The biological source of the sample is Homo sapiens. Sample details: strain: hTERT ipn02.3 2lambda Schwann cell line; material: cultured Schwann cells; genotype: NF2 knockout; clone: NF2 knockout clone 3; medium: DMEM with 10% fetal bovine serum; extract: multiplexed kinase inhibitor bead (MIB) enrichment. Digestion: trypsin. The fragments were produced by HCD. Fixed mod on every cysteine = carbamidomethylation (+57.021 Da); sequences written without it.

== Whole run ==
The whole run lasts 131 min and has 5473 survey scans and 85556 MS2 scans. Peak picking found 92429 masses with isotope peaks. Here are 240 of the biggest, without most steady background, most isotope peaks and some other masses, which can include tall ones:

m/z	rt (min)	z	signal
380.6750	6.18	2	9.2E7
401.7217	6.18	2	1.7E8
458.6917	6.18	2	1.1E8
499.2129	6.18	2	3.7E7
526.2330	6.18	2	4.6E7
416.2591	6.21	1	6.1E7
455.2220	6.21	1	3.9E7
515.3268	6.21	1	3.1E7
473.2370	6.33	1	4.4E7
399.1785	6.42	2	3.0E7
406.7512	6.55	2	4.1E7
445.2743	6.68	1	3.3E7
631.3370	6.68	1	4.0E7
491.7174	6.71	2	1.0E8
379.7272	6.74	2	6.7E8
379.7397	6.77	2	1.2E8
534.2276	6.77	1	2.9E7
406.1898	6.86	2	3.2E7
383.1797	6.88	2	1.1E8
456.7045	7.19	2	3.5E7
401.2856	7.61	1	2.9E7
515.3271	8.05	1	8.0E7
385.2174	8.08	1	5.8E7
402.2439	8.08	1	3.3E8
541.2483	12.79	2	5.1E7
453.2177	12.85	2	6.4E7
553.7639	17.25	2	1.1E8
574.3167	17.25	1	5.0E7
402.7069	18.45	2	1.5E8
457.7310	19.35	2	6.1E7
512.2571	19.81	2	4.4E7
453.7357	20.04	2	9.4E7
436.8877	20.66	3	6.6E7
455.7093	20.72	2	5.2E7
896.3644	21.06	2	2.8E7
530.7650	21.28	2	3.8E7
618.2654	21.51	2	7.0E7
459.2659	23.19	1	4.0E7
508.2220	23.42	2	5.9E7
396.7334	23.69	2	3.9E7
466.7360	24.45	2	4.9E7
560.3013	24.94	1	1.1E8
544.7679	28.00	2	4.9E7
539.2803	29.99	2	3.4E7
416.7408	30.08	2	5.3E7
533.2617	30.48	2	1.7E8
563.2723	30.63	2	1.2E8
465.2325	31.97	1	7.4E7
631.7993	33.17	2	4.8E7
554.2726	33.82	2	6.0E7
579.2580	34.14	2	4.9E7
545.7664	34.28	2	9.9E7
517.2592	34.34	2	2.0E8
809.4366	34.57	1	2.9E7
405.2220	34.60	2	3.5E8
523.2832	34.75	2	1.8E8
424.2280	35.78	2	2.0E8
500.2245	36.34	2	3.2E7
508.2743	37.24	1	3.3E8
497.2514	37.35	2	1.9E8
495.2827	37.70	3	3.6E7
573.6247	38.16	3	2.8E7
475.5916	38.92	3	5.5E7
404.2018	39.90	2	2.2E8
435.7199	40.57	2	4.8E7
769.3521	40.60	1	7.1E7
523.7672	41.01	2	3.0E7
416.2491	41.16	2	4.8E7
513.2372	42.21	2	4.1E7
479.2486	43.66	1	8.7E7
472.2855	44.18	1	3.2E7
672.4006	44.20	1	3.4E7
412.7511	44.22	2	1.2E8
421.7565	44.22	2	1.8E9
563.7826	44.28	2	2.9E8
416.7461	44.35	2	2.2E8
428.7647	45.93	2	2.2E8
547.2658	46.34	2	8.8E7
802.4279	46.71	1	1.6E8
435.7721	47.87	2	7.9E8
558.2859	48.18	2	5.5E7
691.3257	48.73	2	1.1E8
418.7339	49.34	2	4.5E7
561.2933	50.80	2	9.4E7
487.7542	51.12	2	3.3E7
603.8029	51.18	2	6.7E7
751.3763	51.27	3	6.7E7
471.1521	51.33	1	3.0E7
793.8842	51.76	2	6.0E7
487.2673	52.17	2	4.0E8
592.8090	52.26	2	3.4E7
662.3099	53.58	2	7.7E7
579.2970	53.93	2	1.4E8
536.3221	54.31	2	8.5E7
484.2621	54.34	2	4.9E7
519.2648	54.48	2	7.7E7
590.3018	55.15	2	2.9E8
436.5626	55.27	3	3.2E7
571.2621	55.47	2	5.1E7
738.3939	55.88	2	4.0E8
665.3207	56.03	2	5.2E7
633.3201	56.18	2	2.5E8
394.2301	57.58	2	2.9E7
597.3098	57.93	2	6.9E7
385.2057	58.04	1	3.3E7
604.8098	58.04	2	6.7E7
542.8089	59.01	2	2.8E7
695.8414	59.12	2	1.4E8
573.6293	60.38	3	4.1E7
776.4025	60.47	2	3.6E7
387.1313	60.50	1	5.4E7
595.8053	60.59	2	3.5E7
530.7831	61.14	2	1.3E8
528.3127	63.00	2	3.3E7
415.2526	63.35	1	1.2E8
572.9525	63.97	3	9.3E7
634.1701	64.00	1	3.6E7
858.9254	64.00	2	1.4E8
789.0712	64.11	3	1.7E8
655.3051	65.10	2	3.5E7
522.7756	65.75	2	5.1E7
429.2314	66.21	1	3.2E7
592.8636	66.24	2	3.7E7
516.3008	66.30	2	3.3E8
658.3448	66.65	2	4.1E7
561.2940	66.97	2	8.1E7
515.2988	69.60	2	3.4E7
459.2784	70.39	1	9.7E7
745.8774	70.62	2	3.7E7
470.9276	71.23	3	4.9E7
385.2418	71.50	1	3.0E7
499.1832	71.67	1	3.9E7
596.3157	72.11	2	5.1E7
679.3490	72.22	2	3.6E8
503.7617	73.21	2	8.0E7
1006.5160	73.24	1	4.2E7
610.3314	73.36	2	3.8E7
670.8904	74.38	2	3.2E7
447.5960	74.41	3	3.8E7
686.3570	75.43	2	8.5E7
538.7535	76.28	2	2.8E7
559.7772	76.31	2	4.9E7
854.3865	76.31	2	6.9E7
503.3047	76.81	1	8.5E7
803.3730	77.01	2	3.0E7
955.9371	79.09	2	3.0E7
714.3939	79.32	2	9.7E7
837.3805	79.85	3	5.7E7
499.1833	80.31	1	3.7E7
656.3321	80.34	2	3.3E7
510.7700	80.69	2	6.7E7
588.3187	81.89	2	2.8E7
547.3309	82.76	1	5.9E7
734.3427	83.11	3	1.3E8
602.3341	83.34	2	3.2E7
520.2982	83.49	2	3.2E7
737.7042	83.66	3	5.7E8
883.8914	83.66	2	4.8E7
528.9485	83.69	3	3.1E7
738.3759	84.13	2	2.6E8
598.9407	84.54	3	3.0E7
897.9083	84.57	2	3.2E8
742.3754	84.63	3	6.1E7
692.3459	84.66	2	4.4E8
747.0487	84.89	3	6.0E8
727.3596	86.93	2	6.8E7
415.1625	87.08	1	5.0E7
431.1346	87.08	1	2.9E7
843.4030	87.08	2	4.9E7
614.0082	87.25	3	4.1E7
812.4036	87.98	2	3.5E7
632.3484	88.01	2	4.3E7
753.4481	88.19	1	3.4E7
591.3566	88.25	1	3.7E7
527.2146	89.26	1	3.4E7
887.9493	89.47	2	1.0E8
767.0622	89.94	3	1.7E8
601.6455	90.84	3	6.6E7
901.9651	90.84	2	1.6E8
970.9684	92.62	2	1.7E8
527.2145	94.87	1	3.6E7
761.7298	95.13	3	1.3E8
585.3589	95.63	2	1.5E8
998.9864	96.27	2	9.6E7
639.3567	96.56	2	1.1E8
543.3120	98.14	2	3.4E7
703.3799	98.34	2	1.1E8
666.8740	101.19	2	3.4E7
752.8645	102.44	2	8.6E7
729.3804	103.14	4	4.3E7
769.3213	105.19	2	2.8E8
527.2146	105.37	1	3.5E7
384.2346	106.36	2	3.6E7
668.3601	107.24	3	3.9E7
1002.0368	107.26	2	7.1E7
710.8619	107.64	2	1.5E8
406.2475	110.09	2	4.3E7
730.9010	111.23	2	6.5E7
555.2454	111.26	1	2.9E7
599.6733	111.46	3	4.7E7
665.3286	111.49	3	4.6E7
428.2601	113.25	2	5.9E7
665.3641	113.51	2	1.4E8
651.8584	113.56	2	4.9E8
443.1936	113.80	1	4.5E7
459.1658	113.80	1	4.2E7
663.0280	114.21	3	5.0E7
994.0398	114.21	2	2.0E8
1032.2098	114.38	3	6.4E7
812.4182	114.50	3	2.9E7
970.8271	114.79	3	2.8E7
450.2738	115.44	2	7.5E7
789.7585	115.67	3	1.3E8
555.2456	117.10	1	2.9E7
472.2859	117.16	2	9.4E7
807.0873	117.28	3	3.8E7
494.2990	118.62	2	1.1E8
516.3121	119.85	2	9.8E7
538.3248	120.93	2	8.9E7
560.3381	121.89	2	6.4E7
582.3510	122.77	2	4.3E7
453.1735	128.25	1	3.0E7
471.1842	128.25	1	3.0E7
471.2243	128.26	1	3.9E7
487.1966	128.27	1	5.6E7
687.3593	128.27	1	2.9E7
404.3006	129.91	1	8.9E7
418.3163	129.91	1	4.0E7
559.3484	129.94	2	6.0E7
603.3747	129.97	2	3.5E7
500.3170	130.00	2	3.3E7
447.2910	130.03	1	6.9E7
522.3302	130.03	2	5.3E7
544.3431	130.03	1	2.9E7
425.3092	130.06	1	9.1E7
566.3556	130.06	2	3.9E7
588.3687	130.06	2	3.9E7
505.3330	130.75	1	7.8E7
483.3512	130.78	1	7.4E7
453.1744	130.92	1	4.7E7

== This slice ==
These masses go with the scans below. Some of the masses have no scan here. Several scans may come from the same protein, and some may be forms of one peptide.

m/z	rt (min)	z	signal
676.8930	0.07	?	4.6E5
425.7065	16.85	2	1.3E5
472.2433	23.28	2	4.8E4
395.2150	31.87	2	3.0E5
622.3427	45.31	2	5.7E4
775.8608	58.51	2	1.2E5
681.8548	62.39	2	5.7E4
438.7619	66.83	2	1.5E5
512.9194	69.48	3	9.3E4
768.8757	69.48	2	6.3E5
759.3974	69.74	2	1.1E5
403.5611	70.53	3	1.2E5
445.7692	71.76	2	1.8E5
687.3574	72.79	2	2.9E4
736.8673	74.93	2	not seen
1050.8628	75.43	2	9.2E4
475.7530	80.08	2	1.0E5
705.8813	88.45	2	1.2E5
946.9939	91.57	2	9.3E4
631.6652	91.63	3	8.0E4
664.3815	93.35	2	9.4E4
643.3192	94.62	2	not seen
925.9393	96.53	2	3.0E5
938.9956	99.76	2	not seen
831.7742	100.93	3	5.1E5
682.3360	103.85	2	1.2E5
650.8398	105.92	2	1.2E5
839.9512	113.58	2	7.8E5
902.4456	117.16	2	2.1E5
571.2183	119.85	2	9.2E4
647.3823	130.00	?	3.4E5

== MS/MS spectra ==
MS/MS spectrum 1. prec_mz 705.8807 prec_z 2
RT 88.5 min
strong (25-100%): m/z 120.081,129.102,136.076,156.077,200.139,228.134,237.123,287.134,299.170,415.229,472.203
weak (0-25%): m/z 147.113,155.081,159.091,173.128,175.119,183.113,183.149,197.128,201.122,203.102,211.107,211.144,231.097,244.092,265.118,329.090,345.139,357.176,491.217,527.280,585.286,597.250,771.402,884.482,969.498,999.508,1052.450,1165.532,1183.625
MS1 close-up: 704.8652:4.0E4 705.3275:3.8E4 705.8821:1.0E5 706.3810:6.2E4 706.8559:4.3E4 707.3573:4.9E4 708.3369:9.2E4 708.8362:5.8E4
Ions assigned: y3 +PGN = 287.134 | y4 +K = 415.229 | y7 +NEL = 771.402 | y8 +I = 884.482 | y9 +D = 999.508 | y11 +AL = 1183.625 | b2 +NL = 228.134 | b3 +A = 299.170 | b5 +LD = 527.280 | b2-NH3 = 211.107 | a2 = 200.139 | INE internal = 357.176 | DINE internal = 472.203
Peptide: NLALDINELKPGN (very high, 99%)

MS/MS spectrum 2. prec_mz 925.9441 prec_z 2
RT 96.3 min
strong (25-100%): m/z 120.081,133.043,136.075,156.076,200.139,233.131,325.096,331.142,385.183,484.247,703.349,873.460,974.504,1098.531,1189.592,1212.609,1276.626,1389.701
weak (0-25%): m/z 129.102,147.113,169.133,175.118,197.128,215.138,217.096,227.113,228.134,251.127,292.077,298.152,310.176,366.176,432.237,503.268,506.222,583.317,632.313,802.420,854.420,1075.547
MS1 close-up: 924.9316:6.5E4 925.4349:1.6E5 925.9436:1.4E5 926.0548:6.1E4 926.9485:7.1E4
Ions assigned: y1 +R = 175.118 | y3 +WA = 432.237 | y4 +A = 503.268 | y5 +E = 632.313 | y6 +A = 703.349 | y7 +V = 802.420 | y8 +A = 873.460 | y9 +T = 974.504 | y10 +T = 1075.547 | y11 +N = 1189.592 | y12 +S = 1276.626 | y13 +L = 1389.701 | b3 +AVC = 331.142 | immonium C(cam) = 133.043
Peptide: AVCMLSNTTAVAEAWAR (very high, 99%)

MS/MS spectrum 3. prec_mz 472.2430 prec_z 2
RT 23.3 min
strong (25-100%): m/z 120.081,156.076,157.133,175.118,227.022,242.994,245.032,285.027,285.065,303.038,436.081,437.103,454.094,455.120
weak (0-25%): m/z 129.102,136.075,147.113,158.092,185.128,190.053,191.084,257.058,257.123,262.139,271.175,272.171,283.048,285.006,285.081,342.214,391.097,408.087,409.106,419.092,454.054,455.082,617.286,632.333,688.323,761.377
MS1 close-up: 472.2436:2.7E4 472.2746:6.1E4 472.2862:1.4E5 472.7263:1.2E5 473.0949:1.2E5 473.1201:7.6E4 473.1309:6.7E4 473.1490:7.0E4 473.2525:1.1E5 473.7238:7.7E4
Ions assigned: y1 +R = 175.118 | y2 +P = 272.171 | y5 +SEE = 617.286 | y6 +A = 688.323 | y1-NH3 = 158.092 | y4-NH3^2+ = 257.123
Peptide: AALASEEPR (high, 90%)

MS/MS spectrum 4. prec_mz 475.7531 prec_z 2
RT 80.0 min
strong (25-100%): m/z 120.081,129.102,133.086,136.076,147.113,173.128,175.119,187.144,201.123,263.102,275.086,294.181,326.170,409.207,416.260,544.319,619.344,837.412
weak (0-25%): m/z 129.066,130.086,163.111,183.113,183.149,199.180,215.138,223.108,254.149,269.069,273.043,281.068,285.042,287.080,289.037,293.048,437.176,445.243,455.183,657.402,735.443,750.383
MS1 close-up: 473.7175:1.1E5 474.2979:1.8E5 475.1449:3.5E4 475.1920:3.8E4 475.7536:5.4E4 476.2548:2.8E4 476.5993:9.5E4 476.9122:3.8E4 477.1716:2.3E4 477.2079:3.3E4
Ions assigned: y1 +K = 147.113 | y2 +F = 294.181 | y3 +D = 409.207 | y5 +PL = 619.344 | y6 +M = 750.383 | y7 +S = 837.412 | b2 +IS = 201.123 | y1-H2O = 129.102 | y1-NH3 = 130.086 | b2-H2O = 183.113 | a2 = 173.128 | PLD internal = 326.170 | immonium F = 120.081
Peptide: ISMPLDFK (very high, 99%)

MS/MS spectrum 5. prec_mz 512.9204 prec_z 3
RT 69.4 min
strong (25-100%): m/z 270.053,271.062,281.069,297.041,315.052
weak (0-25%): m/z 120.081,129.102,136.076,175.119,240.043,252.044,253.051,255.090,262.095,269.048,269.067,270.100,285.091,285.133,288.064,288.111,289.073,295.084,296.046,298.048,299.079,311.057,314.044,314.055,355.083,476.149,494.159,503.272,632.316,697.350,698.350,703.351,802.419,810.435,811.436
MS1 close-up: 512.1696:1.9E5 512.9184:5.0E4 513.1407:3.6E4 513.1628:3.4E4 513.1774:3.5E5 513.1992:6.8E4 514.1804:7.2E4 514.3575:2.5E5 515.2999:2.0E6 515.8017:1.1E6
Against scan 2, this peptide measures about 314.13 Da lighter. Shared peaks include that scan's y1, y4, y5, y6 and y7.
Ions assigned: y1 +R = 175.119 | y4 +AWA = 503.272 | y5 +E = 632.316 | y6 +A = 703.351 | y7 +V = 802.419
Peptide: M[+15.9949]LSNTTAVAEAWAR (moderate, 70%)

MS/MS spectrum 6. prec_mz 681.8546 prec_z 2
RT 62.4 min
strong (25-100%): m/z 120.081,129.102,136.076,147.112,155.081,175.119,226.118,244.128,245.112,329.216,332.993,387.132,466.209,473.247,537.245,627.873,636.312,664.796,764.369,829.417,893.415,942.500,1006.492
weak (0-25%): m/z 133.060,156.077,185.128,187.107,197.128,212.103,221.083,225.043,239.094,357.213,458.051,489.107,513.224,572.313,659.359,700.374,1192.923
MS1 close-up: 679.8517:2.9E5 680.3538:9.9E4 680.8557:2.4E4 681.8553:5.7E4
Ions assigned: y1 +R = 175.119 | y4 +GSM[+15.9949] = 466.209 | y5 +A = 537.245 | y6 +V = 636.312 | y7 +Q = 764.369 | y8 +E = 893.415 | y9 +L = 1006.492 | b3 +ATA = 244.128 | b4 +L = 357.213 | y5-CH4SO = 473.247 | y6-CH4SO = 572.313 | y7-CH4SO = 700.374 | y8-CH4SO = 829.417 | y9-CH4SO = 942.500 | b2-H2O = 155.081 | b3-H2O = 226.118 | a4 = 329.216
Peptide: ATALLEQVAGSM[+15.9949]R (very high, 99%)

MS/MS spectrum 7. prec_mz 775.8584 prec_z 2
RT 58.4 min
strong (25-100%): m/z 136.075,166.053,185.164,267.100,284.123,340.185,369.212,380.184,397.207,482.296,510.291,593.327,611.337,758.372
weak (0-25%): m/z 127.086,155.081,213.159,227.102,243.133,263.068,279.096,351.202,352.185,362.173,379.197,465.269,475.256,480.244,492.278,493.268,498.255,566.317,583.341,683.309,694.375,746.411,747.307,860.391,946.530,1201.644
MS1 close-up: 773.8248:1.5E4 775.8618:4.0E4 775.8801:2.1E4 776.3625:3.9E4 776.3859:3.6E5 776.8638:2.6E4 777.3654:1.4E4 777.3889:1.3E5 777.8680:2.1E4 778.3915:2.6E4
Ions assigned: y6 = 747.307 | y7 +L = 860.391 | b2 +VL = 213.159 | y6-CH4SO = 683.309 | a2 = 185.164 | immonium Y = 136.075
Peptide: VLYDAELSQM[+15.9949]QTH (moderate, 65%)

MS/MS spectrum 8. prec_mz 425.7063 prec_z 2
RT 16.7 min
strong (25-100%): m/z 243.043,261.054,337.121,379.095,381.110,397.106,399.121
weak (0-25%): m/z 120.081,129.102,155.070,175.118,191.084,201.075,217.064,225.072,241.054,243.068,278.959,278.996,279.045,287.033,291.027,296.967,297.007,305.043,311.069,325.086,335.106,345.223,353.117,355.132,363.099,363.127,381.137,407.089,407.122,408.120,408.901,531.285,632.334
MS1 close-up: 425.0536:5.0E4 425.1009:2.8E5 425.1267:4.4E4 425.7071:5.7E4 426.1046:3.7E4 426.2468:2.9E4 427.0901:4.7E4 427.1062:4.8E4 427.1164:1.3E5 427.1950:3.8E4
Ions assigned: y1 +R = 175.118 | y3 +GL = 345.223 | y5 +AD = 531.285 | y6 +T = 632.334 | a2 = 191.084
Peptide: M[+15.9949]ATADGLR (moderate, 70%)

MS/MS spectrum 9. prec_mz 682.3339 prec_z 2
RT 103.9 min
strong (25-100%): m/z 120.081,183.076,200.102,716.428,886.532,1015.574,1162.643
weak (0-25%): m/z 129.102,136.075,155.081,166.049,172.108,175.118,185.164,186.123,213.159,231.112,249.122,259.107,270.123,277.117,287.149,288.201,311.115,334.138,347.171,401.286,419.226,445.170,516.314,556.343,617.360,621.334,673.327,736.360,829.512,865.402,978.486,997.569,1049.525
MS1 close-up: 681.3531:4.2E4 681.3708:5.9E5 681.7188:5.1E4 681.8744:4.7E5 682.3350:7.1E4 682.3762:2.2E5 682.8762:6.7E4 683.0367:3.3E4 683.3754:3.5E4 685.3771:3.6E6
Ions assigned: y1 +R = 175.118 | y5 = 621.334 | y6 +D = 736.360 | y7 +E = 865.402 | y8 +L = 978.486 | y9 +A = 1049.525 | a2 = 287.149 | p-H2O^2+ = 673.327 | immonium F = 120.081
Peptide: QWALEDFEIGR (high, 90%)

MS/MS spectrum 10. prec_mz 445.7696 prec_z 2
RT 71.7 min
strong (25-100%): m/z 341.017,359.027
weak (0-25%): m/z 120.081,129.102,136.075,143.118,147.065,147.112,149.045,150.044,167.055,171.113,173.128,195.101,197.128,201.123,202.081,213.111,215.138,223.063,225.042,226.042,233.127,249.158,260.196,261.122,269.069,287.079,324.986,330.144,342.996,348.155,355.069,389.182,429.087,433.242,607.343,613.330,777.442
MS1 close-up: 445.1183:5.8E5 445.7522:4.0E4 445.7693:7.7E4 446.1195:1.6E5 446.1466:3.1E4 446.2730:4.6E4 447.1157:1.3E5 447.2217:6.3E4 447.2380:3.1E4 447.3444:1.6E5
Ions assigned: y1 +K = 147.112 | y2 +L = 260.196 | y5 +PSY = 607.343 | y7 +GL = 777.442 | b2 +LG = 171.113 | y1-H2O = 129.102 | b6-H2O = 613.330 | a2 = 143.118 | immonium Y = 136.075
Peptide: LGLPSYLK (high, 85%)

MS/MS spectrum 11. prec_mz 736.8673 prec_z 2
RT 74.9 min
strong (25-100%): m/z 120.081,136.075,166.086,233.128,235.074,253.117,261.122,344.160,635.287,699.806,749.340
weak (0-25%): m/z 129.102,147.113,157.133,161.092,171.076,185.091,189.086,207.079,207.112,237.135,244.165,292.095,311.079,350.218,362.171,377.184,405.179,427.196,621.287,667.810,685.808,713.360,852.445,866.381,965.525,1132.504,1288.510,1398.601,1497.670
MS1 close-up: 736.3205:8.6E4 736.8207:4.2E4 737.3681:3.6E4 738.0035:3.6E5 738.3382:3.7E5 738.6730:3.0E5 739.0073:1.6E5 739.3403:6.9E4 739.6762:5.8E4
Ions assigned: y1 +K = 147.113 | y7 = 852.445 | y8 +I = 965.525 | b2 +M[+15.9949]S = 235.074 | b6 = 621.287 | y1-H2O = 129.102 | b2-CH4SO = 171.076 | a2 = 207.079 | immonium Y = 136.075
Peptide: M[+15.9949]SSSVISYQDLVK (high, 90%)

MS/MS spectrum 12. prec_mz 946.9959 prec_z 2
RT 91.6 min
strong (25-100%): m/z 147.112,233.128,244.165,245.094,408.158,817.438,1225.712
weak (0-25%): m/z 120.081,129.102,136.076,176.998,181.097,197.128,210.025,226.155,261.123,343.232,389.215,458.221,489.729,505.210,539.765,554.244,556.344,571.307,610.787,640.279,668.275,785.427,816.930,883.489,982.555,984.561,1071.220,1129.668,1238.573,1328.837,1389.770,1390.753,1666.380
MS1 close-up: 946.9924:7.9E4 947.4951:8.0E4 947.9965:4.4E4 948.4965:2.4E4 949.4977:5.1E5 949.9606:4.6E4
Ions assigned: y1 +K = 147.112 | y2 +P = 244.165 | y3 +V = 343.232 | y5 +NV = 556.344 | y12 = 1225.712 | y15^2+ +PM[+15.9949]Y = 816.930 | b2 +PY = 261.123 | b4 +PM[+15.9949] = 505.210 | b5 +Y = 668.275 | b11 = 1238.573 | y1-H2O = 129.102 | y2-H2O = 226.155 | a2 = 233.128 | a5 = 640.279 | VP internal = 197.128 | PM[+15.9949] internal = 245.094 | YPM[+15.9949] internal = 408.158 | PATTS internal = 458.221 | PATTSL internal = 571.307 | immonium Y = 136.076
Peptide: PYPM[+15.9949]YPATTSLVNVVPK (very high, 99%)

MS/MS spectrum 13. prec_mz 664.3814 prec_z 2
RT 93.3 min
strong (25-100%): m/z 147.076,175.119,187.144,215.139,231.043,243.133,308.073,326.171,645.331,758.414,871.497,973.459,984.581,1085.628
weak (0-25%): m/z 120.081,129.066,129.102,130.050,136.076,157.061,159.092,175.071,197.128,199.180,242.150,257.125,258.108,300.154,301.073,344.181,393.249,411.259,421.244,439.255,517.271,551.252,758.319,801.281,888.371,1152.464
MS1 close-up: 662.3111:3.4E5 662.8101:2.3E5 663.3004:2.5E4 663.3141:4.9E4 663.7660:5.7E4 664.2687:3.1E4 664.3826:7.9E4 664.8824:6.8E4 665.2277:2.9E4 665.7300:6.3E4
Ions assigned: y1 +R = 175.119 | y4 +QVD = 517.271 | y5 +Q = 645.331 | y6 +L = 758.414 | y7 +L = 871.497 | y8 +L = 984.581 | y9 +T = 1085.628 | b2 +EL = 243.133 | b3 +T = 344.181 | b3-H2O = 326.171 | b4-H2O = 439.255 | a2 = 215.139 | LQ internal = 242.150 | QQ internal = 257.125
Peptide: ELTLLLQQVDR (very high, 99%)

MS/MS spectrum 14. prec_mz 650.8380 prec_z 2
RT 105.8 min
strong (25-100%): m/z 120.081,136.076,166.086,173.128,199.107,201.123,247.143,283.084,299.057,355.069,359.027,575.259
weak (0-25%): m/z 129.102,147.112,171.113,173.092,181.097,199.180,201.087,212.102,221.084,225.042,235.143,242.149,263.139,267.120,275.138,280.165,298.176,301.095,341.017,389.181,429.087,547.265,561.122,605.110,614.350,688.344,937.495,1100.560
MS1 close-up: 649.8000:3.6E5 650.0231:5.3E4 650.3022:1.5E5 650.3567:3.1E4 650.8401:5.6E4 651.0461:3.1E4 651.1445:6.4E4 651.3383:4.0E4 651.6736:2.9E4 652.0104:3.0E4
Ions assigned: y1 +K = 147.112 | y8 = 937.495 | y9 +Y = 1100.560 | b2 +SL = 201.123 | y1-H2O = 129.102 | a2 = 173.128 | immonium F = 120.081 | immonium Y = 136.076
Peptide: SLYSNFLDTLK (low, 45%)

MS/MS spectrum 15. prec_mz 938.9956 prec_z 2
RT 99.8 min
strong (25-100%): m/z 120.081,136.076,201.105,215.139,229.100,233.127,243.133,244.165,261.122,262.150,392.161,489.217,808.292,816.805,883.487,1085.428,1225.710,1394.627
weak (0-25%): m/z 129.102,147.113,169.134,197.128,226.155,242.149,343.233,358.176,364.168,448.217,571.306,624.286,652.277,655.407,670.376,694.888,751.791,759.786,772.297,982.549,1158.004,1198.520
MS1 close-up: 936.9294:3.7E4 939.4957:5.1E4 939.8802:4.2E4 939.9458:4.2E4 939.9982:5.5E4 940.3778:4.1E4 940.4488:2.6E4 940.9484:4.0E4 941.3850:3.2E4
Compared with scan 12, the neutral mass is about 16.00 Da lighter. The peaks in common include that scan's b2, y1, y2, y3 and y12. Shifted by that mass: that scan's b4 to 489.217, b5 to 652.277.
Ions assigned: y1 +K = 147.113 | y2 +P = 244.165 | y3 +V = 343.233 | y6 +VNV = 655.407 | y12 = 1225.710 | y13^2+ +Y = 694.888 | b2 +PY = 261.122 | b3 +P = 358.176 | b4 +M = 489.217 | b5 +Y = 652.277 | y1-H2O = 129.102 | y2-H2O = 226.155 | a2 = 233.127 | a5 = 624.286 | YPM internal = 392.161 | PATTSL internal = 571.306 | immonium Y = 136.076
Peptide: PYPMYPATTSLVNVVPK (very high, 99%)

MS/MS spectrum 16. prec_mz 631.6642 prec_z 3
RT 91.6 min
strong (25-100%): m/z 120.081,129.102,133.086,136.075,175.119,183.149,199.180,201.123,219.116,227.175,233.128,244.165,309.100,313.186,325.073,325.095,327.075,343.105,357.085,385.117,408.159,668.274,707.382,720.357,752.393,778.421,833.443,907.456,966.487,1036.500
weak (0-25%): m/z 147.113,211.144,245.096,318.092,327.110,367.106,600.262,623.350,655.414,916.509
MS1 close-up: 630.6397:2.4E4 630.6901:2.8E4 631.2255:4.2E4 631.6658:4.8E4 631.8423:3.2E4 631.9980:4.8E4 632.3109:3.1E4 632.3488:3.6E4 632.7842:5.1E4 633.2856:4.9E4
The same neutral mass as scan 12, at another charge and at about the same time. The peaks in common include that scan's b5, y1 and y2.
Ions assigned: y1 +K = 147.113 | y2 +P = 244.165 | y6 = 655.414 | b5 = 668.274 | y1-H2O = 129.102 | a2 = 233.128 | immonium Y = 136.075
Peptide: PYPM[+15.9949]YPATTSLVNVVPK (moderate, 75%)

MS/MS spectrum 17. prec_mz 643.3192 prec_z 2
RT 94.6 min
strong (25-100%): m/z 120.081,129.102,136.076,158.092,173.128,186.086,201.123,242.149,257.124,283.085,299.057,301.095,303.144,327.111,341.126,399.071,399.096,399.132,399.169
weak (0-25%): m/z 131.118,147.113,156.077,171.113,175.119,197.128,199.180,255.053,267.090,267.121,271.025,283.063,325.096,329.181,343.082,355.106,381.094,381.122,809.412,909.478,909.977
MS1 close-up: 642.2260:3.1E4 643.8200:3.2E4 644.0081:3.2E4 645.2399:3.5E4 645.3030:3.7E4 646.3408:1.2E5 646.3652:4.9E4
Ions assigned: nothing assigned
Peptide: unassigned

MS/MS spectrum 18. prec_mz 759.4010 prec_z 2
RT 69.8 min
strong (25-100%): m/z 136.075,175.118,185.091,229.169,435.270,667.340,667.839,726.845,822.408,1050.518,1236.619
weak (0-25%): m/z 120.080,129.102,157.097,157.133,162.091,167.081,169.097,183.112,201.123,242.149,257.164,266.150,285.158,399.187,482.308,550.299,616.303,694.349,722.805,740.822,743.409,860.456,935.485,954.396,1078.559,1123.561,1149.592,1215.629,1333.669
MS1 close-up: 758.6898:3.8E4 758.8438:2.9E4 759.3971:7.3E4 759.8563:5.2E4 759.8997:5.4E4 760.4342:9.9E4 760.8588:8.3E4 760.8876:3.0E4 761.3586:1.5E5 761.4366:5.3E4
Ions assigned: y1 +R = 175.118 | y5 = 694.349 | y6 +Q = 822.408 | y7 +I = 935.485 | y8 +D = 1050.518 | y9 +V = 1149.592 | y10 +S = 1236.619 | y11 +P = 1333.669 | y11^2+ = 667.340 | a2 = 157.133 | PSVD internal = 399.187 | immonium Y = 136.075 | y11^2+ iso1 = 667.839
Peptide: IAPSVDIQEQVYR (very high, 99%)

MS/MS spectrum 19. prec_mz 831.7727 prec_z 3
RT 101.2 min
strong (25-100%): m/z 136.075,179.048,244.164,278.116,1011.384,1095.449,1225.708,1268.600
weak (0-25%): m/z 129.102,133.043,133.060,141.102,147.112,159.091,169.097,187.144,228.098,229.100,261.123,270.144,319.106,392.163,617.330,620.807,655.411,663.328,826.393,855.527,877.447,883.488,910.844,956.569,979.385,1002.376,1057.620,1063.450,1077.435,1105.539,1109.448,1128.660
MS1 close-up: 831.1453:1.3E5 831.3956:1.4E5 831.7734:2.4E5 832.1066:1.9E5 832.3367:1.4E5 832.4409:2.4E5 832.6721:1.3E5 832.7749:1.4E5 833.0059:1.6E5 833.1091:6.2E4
Against scan 15, this peptide measures about 616.32 Da heavier. Recurring here: scan 15's y1, y2, y6 and y12. Moved by the same mass: that scan's b2 to 877.447 (b7 here), b4 to 1105.539 (b9 here), b5 to 1268.600 (b10 here).
Ions assigned: y1 +K = 147.112 | y2 +P = 244.164 | y6 = 655.411 | y8 +SL = 855.527 | y9 +T = 956.569 | y10 +T = 1057.620 | y11 +A = 1128.660 | y12 +P = 1225.708 | b5 = 617.330 | b7 +PY = 877.447 | b9 +PM = 1105.539 | b10 +Y = 1268.600 | y1-H2O = 129.102 | PA-CO internal = 141.102 | PA internal = 169.097 | PM internal = 229.100 | PY internal = 261.123 | PAT internal = 270.144 | YPM internal = 392.163 | immonium Y = 136.075
Peptide: LPDYKPYPMYPATTSLVNVVPK (very high, 99%)

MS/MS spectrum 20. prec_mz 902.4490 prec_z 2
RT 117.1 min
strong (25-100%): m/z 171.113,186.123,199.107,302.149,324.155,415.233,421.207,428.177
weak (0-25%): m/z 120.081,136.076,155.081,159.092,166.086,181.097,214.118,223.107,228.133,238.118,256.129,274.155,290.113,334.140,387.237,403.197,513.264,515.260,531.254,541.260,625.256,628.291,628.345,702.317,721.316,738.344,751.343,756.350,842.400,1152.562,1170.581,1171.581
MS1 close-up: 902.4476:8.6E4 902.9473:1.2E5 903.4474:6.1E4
Ions assigned: y1 +F = 166.086 | y2 +G = 223.107 | y3 +T = 324.155 | y4 +P = 421.207 | b2 +NV = 214.118 | b5 +PGF = 515.260 | b6 +L = 628.345 | y4-H2O = 403.197 | y5-H2O = 531.254 | a2 = 186.123 | PTG-H2O internal = 238.118 | PTG internal = 256.129 | PGF internal = 302.149 | PGFL internal = 415.233 | PTND internal = 428.177 | PTNDL internal = 541.260 | PTNDLS internal = 628.291 | immonium F = 120.081
Peptide: NVPGFLPTNDLSQPTGF (high, 90%)

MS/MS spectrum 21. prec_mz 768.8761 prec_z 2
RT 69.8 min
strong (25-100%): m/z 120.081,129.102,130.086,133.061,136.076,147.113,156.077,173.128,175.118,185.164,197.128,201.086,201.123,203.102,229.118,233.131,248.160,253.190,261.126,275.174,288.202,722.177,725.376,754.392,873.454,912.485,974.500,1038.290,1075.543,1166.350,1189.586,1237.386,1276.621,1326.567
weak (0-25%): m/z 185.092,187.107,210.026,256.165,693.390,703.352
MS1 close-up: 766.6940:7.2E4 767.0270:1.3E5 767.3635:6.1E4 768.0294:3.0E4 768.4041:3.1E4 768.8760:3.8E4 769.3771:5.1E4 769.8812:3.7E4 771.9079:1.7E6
Against scan 2, the neutral mass is about 314.14 Da lighter. Recurring here: scan 2's y1, y6, y8, y9, y10, y11 and y12.
Ions assigned: y1 +R = 175.118 | y6 = 703.352 | y8 +AV = 873.454 | y9 +T = 974.500 | y10 +T = 1075.543 | y11 +N = 1189.586 | y12 +S = 1276.621 | b2 +M[+15.9949]L = 261.126 | b2-CH4SO = 197.128 | a2 = 233.131
Peptide: M[+15.9949]LSNTTAVAEAWAR (very high, 99%)

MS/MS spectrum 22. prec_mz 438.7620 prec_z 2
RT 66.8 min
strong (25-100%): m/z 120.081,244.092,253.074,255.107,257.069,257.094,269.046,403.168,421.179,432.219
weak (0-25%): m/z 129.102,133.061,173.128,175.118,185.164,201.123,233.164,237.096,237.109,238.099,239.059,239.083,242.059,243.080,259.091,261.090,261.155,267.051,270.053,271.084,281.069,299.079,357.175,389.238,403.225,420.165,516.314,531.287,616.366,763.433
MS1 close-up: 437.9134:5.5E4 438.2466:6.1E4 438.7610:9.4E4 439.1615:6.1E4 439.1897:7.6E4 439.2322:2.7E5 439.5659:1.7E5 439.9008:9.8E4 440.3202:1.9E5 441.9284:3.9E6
Ions assigned: y3 +IEK = 389.238 | y6 +GGI = 616.366 | y7 +F = 763.433 | b2 +LF = 261.155 | y1-H2O = 129.102 | a2 = 233.164 | immonium F = 120.081
Peptide: LFGGIIEK (low, 45%)

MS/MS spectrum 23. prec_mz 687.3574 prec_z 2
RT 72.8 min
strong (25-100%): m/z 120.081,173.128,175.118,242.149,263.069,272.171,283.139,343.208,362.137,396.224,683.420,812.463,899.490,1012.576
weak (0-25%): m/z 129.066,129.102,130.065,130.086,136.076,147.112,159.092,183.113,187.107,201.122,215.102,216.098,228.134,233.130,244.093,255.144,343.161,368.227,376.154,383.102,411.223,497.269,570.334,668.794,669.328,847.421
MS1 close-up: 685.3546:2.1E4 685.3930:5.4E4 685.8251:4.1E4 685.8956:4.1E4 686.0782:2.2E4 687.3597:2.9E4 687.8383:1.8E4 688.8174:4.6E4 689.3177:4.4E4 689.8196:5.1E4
Ions assigned: y1 +R = 175.118 | y2 +P = 272.171 | y3 +A = 343.208 | y5 +NI = 570.334 | y6 +I = 683.420 | y7 +E = 812.463 | y8 +S = 899.490 | y9 +L = 1012.576 | b2 +VD = 215.102 | b3 +M[+15.9949] = 362.137 | y2-NH3 = 255.144 | b4-CH4SO = 411.223 | a2 = 187.107 | LS-CO internal = 173.128 | LS-H2O internal = 183.113 | LS internal = 201.122 | IN internal = 228.134 | DM[+15.9949] internal = 263.069 | DM[+15.9949]L internal = 376.154 | NIAP internal = 396.224
Peptide: VDM[+15.9949]LSEINIAPR (very high, 99%)

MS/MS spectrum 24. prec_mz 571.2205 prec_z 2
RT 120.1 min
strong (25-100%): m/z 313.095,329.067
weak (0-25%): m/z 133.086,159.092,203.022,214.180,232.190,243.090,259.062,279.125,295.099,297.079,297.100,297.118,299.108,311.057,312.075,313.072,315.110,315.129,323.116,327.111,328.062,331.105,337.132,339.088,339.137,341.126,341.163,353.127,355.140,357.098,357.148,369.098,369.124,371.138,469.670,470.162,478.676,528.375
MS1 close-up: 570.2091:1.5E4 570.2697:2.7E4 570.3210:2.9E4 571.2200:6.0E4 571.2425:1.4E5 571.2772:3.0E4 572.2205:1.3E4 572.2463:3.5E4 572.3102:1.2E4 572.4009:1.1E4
Ions assigned: nothing assigned
Peptide: no confident match

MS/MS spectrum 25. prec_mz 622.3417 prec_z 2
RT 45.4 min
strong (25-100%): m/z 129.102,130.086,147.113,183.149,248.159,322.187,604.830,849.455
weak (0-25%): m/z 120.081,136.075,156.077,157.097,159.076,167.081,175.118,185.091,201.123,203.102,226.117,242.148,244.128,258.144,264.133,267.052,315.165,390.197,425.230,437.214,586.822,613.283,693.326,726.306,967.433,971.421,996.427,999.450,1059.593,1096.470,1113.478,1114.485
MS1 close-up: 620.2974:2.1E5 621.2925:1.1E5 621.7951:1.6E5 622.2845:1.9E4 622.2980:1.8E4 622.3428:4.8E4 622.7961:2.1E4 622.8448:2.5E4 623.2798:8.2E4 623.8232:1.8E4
Ions assigned: y1 +R = 175.118 | y8 = 849.455 | y8^2+ = 425.230 | y10 +PL = 1059.593 | b2 +PS = 185.091 | b2-H2O = 167.081 | b3-H2O = 264.133 | a2 = 157.097
Peptide: PSPLPSPQPAPR (moderate, 65%)

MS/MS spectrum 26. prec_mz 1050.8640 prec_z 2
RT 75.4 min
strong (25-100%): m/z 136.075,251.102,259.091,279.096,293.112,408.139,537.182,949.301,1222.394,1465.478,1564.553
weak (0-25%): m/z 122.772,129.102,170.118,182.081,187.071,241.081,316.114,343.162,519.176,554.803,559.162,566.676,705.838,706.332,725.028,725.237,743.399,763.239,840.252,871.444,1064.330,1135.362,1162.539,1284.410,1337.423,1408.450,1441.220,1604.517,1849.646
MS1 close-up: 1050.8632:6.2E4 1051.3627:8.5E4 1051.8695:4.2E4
Ions assigned: y1 +Y = 182.081 | y6 = 763.239 | y8 +GE = 949.301 | y9 +D = 1064.330 | y10 +A = 1135.362 | y11 +S = 1222.394 | y12 +D = 1337.423 | y13 +A = 1408.450 | y14 +G = 1465.478 | y15 +V = 1564.553 | b2 +DY = 279.096 | b3 +E = 408.139 | b4 +E = 537.182 | y2-H2O = 293.112 | a2 = 251.102 | AD internal = 187.071 | EE-H2O internal = 241.081 | EE internal = 259.091 | VGAD internal = 343.162 | immonium Y = 136.075
Peptide: DYEEVGADSADGEDEGEEY plus a sodium ion in place of a proton (+21.982 Da), site not determined (high, 90%)

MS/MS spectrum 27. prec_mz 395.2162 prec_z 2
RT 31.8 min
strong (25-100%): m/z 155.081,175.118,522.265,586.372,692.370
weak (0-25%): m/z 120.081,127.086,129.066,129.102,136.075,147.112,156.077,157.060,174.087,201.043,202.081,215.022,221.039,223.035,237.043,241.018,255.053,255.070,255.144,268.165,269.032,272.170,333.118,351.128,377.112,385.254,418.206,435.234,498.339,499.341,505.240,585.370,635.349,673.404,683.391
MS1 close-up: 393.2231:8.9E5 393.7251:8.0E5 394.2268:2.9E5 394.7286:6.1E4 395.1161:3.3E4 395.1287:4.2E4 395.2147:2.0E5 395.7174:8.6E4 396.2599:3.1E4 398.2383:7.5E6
Ions assigned: y1 +R = 175.118 | y3 +PY = 435.234 | y4 +S = 522.265 | y5 +L = 635.349 | y6 +G = 692.370 | b2 +PG = 155.081 | b3 +L = 268.165 | y3-NH3 = 418.206 | y4-NH3 = 505.240 | a2 = 127.086 | immonium Y = 136.075
Peptide: PGLSPYR (very high, 98%)

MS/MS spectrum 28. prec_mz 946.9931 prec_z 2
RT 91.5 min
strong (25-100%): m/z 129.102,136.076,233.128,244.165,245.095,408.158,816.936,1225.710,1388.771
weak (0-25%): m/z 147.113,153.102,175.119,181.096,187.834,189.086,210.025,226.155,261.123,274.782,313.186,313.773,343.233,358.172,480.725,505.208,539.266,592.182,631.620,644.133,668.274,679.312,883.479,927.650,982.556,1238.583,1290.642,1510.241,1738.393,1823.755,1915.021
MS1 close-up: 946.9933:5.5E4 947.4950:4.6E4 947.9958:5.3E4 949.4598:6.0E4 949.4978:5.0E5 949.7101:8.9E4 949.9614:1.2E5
The same precursor as scan 12 and at about the same time. Recurring here: scan 12's b4, b5, b11, y1, y2, y3, y12 and y15^2+.
Ions assigned: y1 +K = 147.113 | y2 +P = 244.165 | y3 +V = 343.233 | y12 = 1225.710 | y13 +Y = 1388.771 | y15^2+ +PM[+15.9949] = 816.936 | b2 +PY = 261.123 | b3 +P = 358.172 | b4 +M[+15.9949] = 505.208 | b5 +Y = 668.274 | b11 = 1238.583 | y1-H2O = 129.102 | y2-H2O = 226.155 | a2 = 233.128 | TS internal = 189.086 | PM[+15.9949] internal = 245.095 | VNV internal = 313.186 | YPM[+15.9949] internal = 408.158 | immonium Y = 136.076
Peptide: PYPM[+15.9949]YPATTSLVNVVPK (very high, 99%)

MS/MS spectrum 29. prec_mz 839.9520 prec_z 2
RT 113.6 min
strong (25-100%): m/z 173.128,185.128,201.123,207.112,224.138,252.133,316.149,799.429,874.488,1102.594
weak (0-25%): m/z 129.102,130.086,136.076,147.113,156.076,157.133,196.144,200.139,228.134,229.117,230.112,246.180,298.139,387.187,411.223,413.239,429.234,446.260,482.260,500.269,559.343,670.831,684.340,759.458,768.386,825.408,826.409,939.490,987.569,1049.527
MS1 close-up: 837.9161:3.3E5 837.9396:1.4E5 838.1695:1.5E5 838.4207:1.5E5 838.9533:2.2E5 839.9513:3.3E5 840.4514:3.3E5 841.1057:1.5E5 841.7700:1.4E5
Ions assigned: y1 +H = 156.076 | y7 = 768.386 | y8 +G = 825.408 | b2 +AL = 185.128 | b4 +LD = 413.239 | b5 +S = 500.269 | y10-NH3 = 1049.527 | b5-H2O = 482.260 | a2 = 157.133
Peptide: ALLDSLQLGPDSLTVH (high, 90%)

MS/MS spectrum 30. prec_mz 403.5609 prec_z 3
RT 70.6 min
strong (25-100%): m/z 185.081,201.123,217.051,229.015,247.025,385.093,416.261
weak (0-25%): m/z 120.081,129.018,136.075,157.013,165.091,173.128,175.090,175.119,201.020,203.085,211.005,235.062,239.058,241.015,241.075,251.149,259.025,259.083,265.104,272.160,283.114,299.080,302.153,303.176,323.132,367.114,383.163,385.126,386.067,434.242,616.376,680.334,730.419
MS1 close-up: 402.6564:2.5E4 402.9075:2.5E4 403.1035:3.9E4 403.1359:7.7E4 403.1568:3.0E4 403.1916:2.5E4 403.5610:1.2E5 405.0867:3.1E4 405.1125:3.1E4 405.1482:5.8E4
Ions assigned: y1 +R = 175.119 | y2 +Q = 303.176 | y3 +L = 416.261 | y5 +SL = 616.376 | y6 +N = 730.419 | y7^2+ +H = 434.242 | b6 = 680.334 | a2 = 201.123
Peptide: DLLHNSLLQR (very high, 99%)

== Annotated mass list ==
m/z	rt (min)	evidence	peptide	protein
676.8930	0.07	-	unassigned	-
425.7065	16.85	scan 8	M[+15.9949]ATADGLR (uncertain)	GANAB, if the peptide is right
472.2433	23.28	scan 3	AALASEEPR	SYNE3
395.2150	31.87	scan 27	PGLSPYR	GANAB
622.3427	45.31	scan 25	PSPLPSPQPAPR (uncertain)	MAP3K11, if the peptide is right
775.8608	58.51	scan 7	VLYDAELSQM[+15.9949]QTH (uncertain)	KRT4 (or a close relative), a contaminant, if the peptide is right
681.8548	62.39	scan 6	ATALLEQVAGSM[+15.9949]R	SYNE3
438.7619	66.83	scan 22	LFGGIIEK (only a guess)	CNOT1, if the peptide is right
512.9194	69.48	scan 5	M[+15.9949]LSNTTAVAEAWAR (uncertain)	TUBA1C, if the peptide is right
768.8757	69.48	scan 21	M[+15.9949]LSNTTAVAEAWAR	TUBA1C
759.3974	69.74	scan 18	IAPSVDIQEQVYR	ZWILCH
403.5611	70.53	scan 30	DLLHNSLLQR	SYNE3
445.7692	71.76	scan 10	LGLPSYLK	PORCN
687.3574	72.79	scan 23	VDM[+15.9949]LSEINIAPR	CNOT1
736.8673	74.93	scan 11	M[+15.9949]SSSVISYQDLVK	ZWILCH
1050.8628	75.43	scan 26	DYEEVGADSADGEDEGEEY with a sodium ion in place of a proton (+21.982 Da); the site is not settled	TUBA1C
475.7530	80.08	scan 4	ISMPLDFK	MAP3K11
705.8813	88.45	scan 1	NLALDINELKPGN	CNOT1
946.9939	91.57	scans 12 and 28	PYPM[+15.9949]YPATTSLVNVVPK	CDK5
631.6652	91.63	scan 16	PYPM[+15.9949]YPATTSLVNVVPK (uncertain)	CDK5, if the peptide is right
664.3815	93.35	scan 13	ELTLLLQQVDR	MAP3K11
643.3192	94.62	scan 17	unassigned	-
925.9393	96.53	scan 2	AVCMLSNTTAVAEAWAR	TUBA1C
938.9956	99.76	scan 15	PYPMYPATTSLVNVVPK	CDK5
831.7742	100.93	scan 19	LPDYKPYPMYPATTSLVNVVPK	CDK5
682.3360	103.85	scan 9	QWALEDFEIGR	AURKA
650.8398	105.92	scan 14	SLYSNFLDTLK (only a guess)	CNOT1, if the peptide is right
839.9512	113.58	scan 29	ALLDSLQLGPDSLTVH	GANAB
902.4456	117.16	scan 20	NVPGFLPTNDLSQPTGF	CNOT1
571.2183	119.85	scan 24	unassigned	-
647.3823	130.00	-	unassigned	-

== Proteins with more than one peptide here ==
- Scans 1, 20 and 23: 3 peptides of CCR4-NOT transcription complex subunit 1 (CNOT1, A5YKK6). These scans cover residues 1289-1301, 1578-1594 and 2152-2163 of its 2376 residues. Scans 14 and 22 may belong here too.
- Scans 2, 21 and 26: 3 peptides of Tubulin alpha-1C chain (TUBA1C, Q9BQE3). These scans cover residues 374-390 and 431-449 of its 449 residues. Scan 5 may belong here too.
- Scans 3, 6 and 30: 3 peptides of Nesprin-3 (SYNE3, Q6ZMZ3). These scans cover residues 383-391, 515-527 and 530-539 of its 975 residues.
- Scans 4 and 13: 2 peptides of Mitogen-activated protein kinase kinase kinase 11 (MAP3K11, Q16584). These scans cover residues 456-466 and 492-499 of its 847 residues. Scan 25 may belong here too.
- Scans 11 and 18: 2 peptides of Protein zwilch homolog (ZWILCH, Q9H900). These scans cover residues 356-368 and 451-463 of its 591 residues.
- Scans 12, 15, 19 and 28: 2 peptides of Cyclin-dependent kinase 5 (CDK5, Q00535). These scans cover residues 233-254 of its 292 residues. Scan 16 may belong here too.
- Scans 27 and 29: 2 peptides of Neutral alpha-glucosidase AB (GANAB, Q14697). These scans cover residues 55-77 of its 944 residues. Scan 8 may belong here too.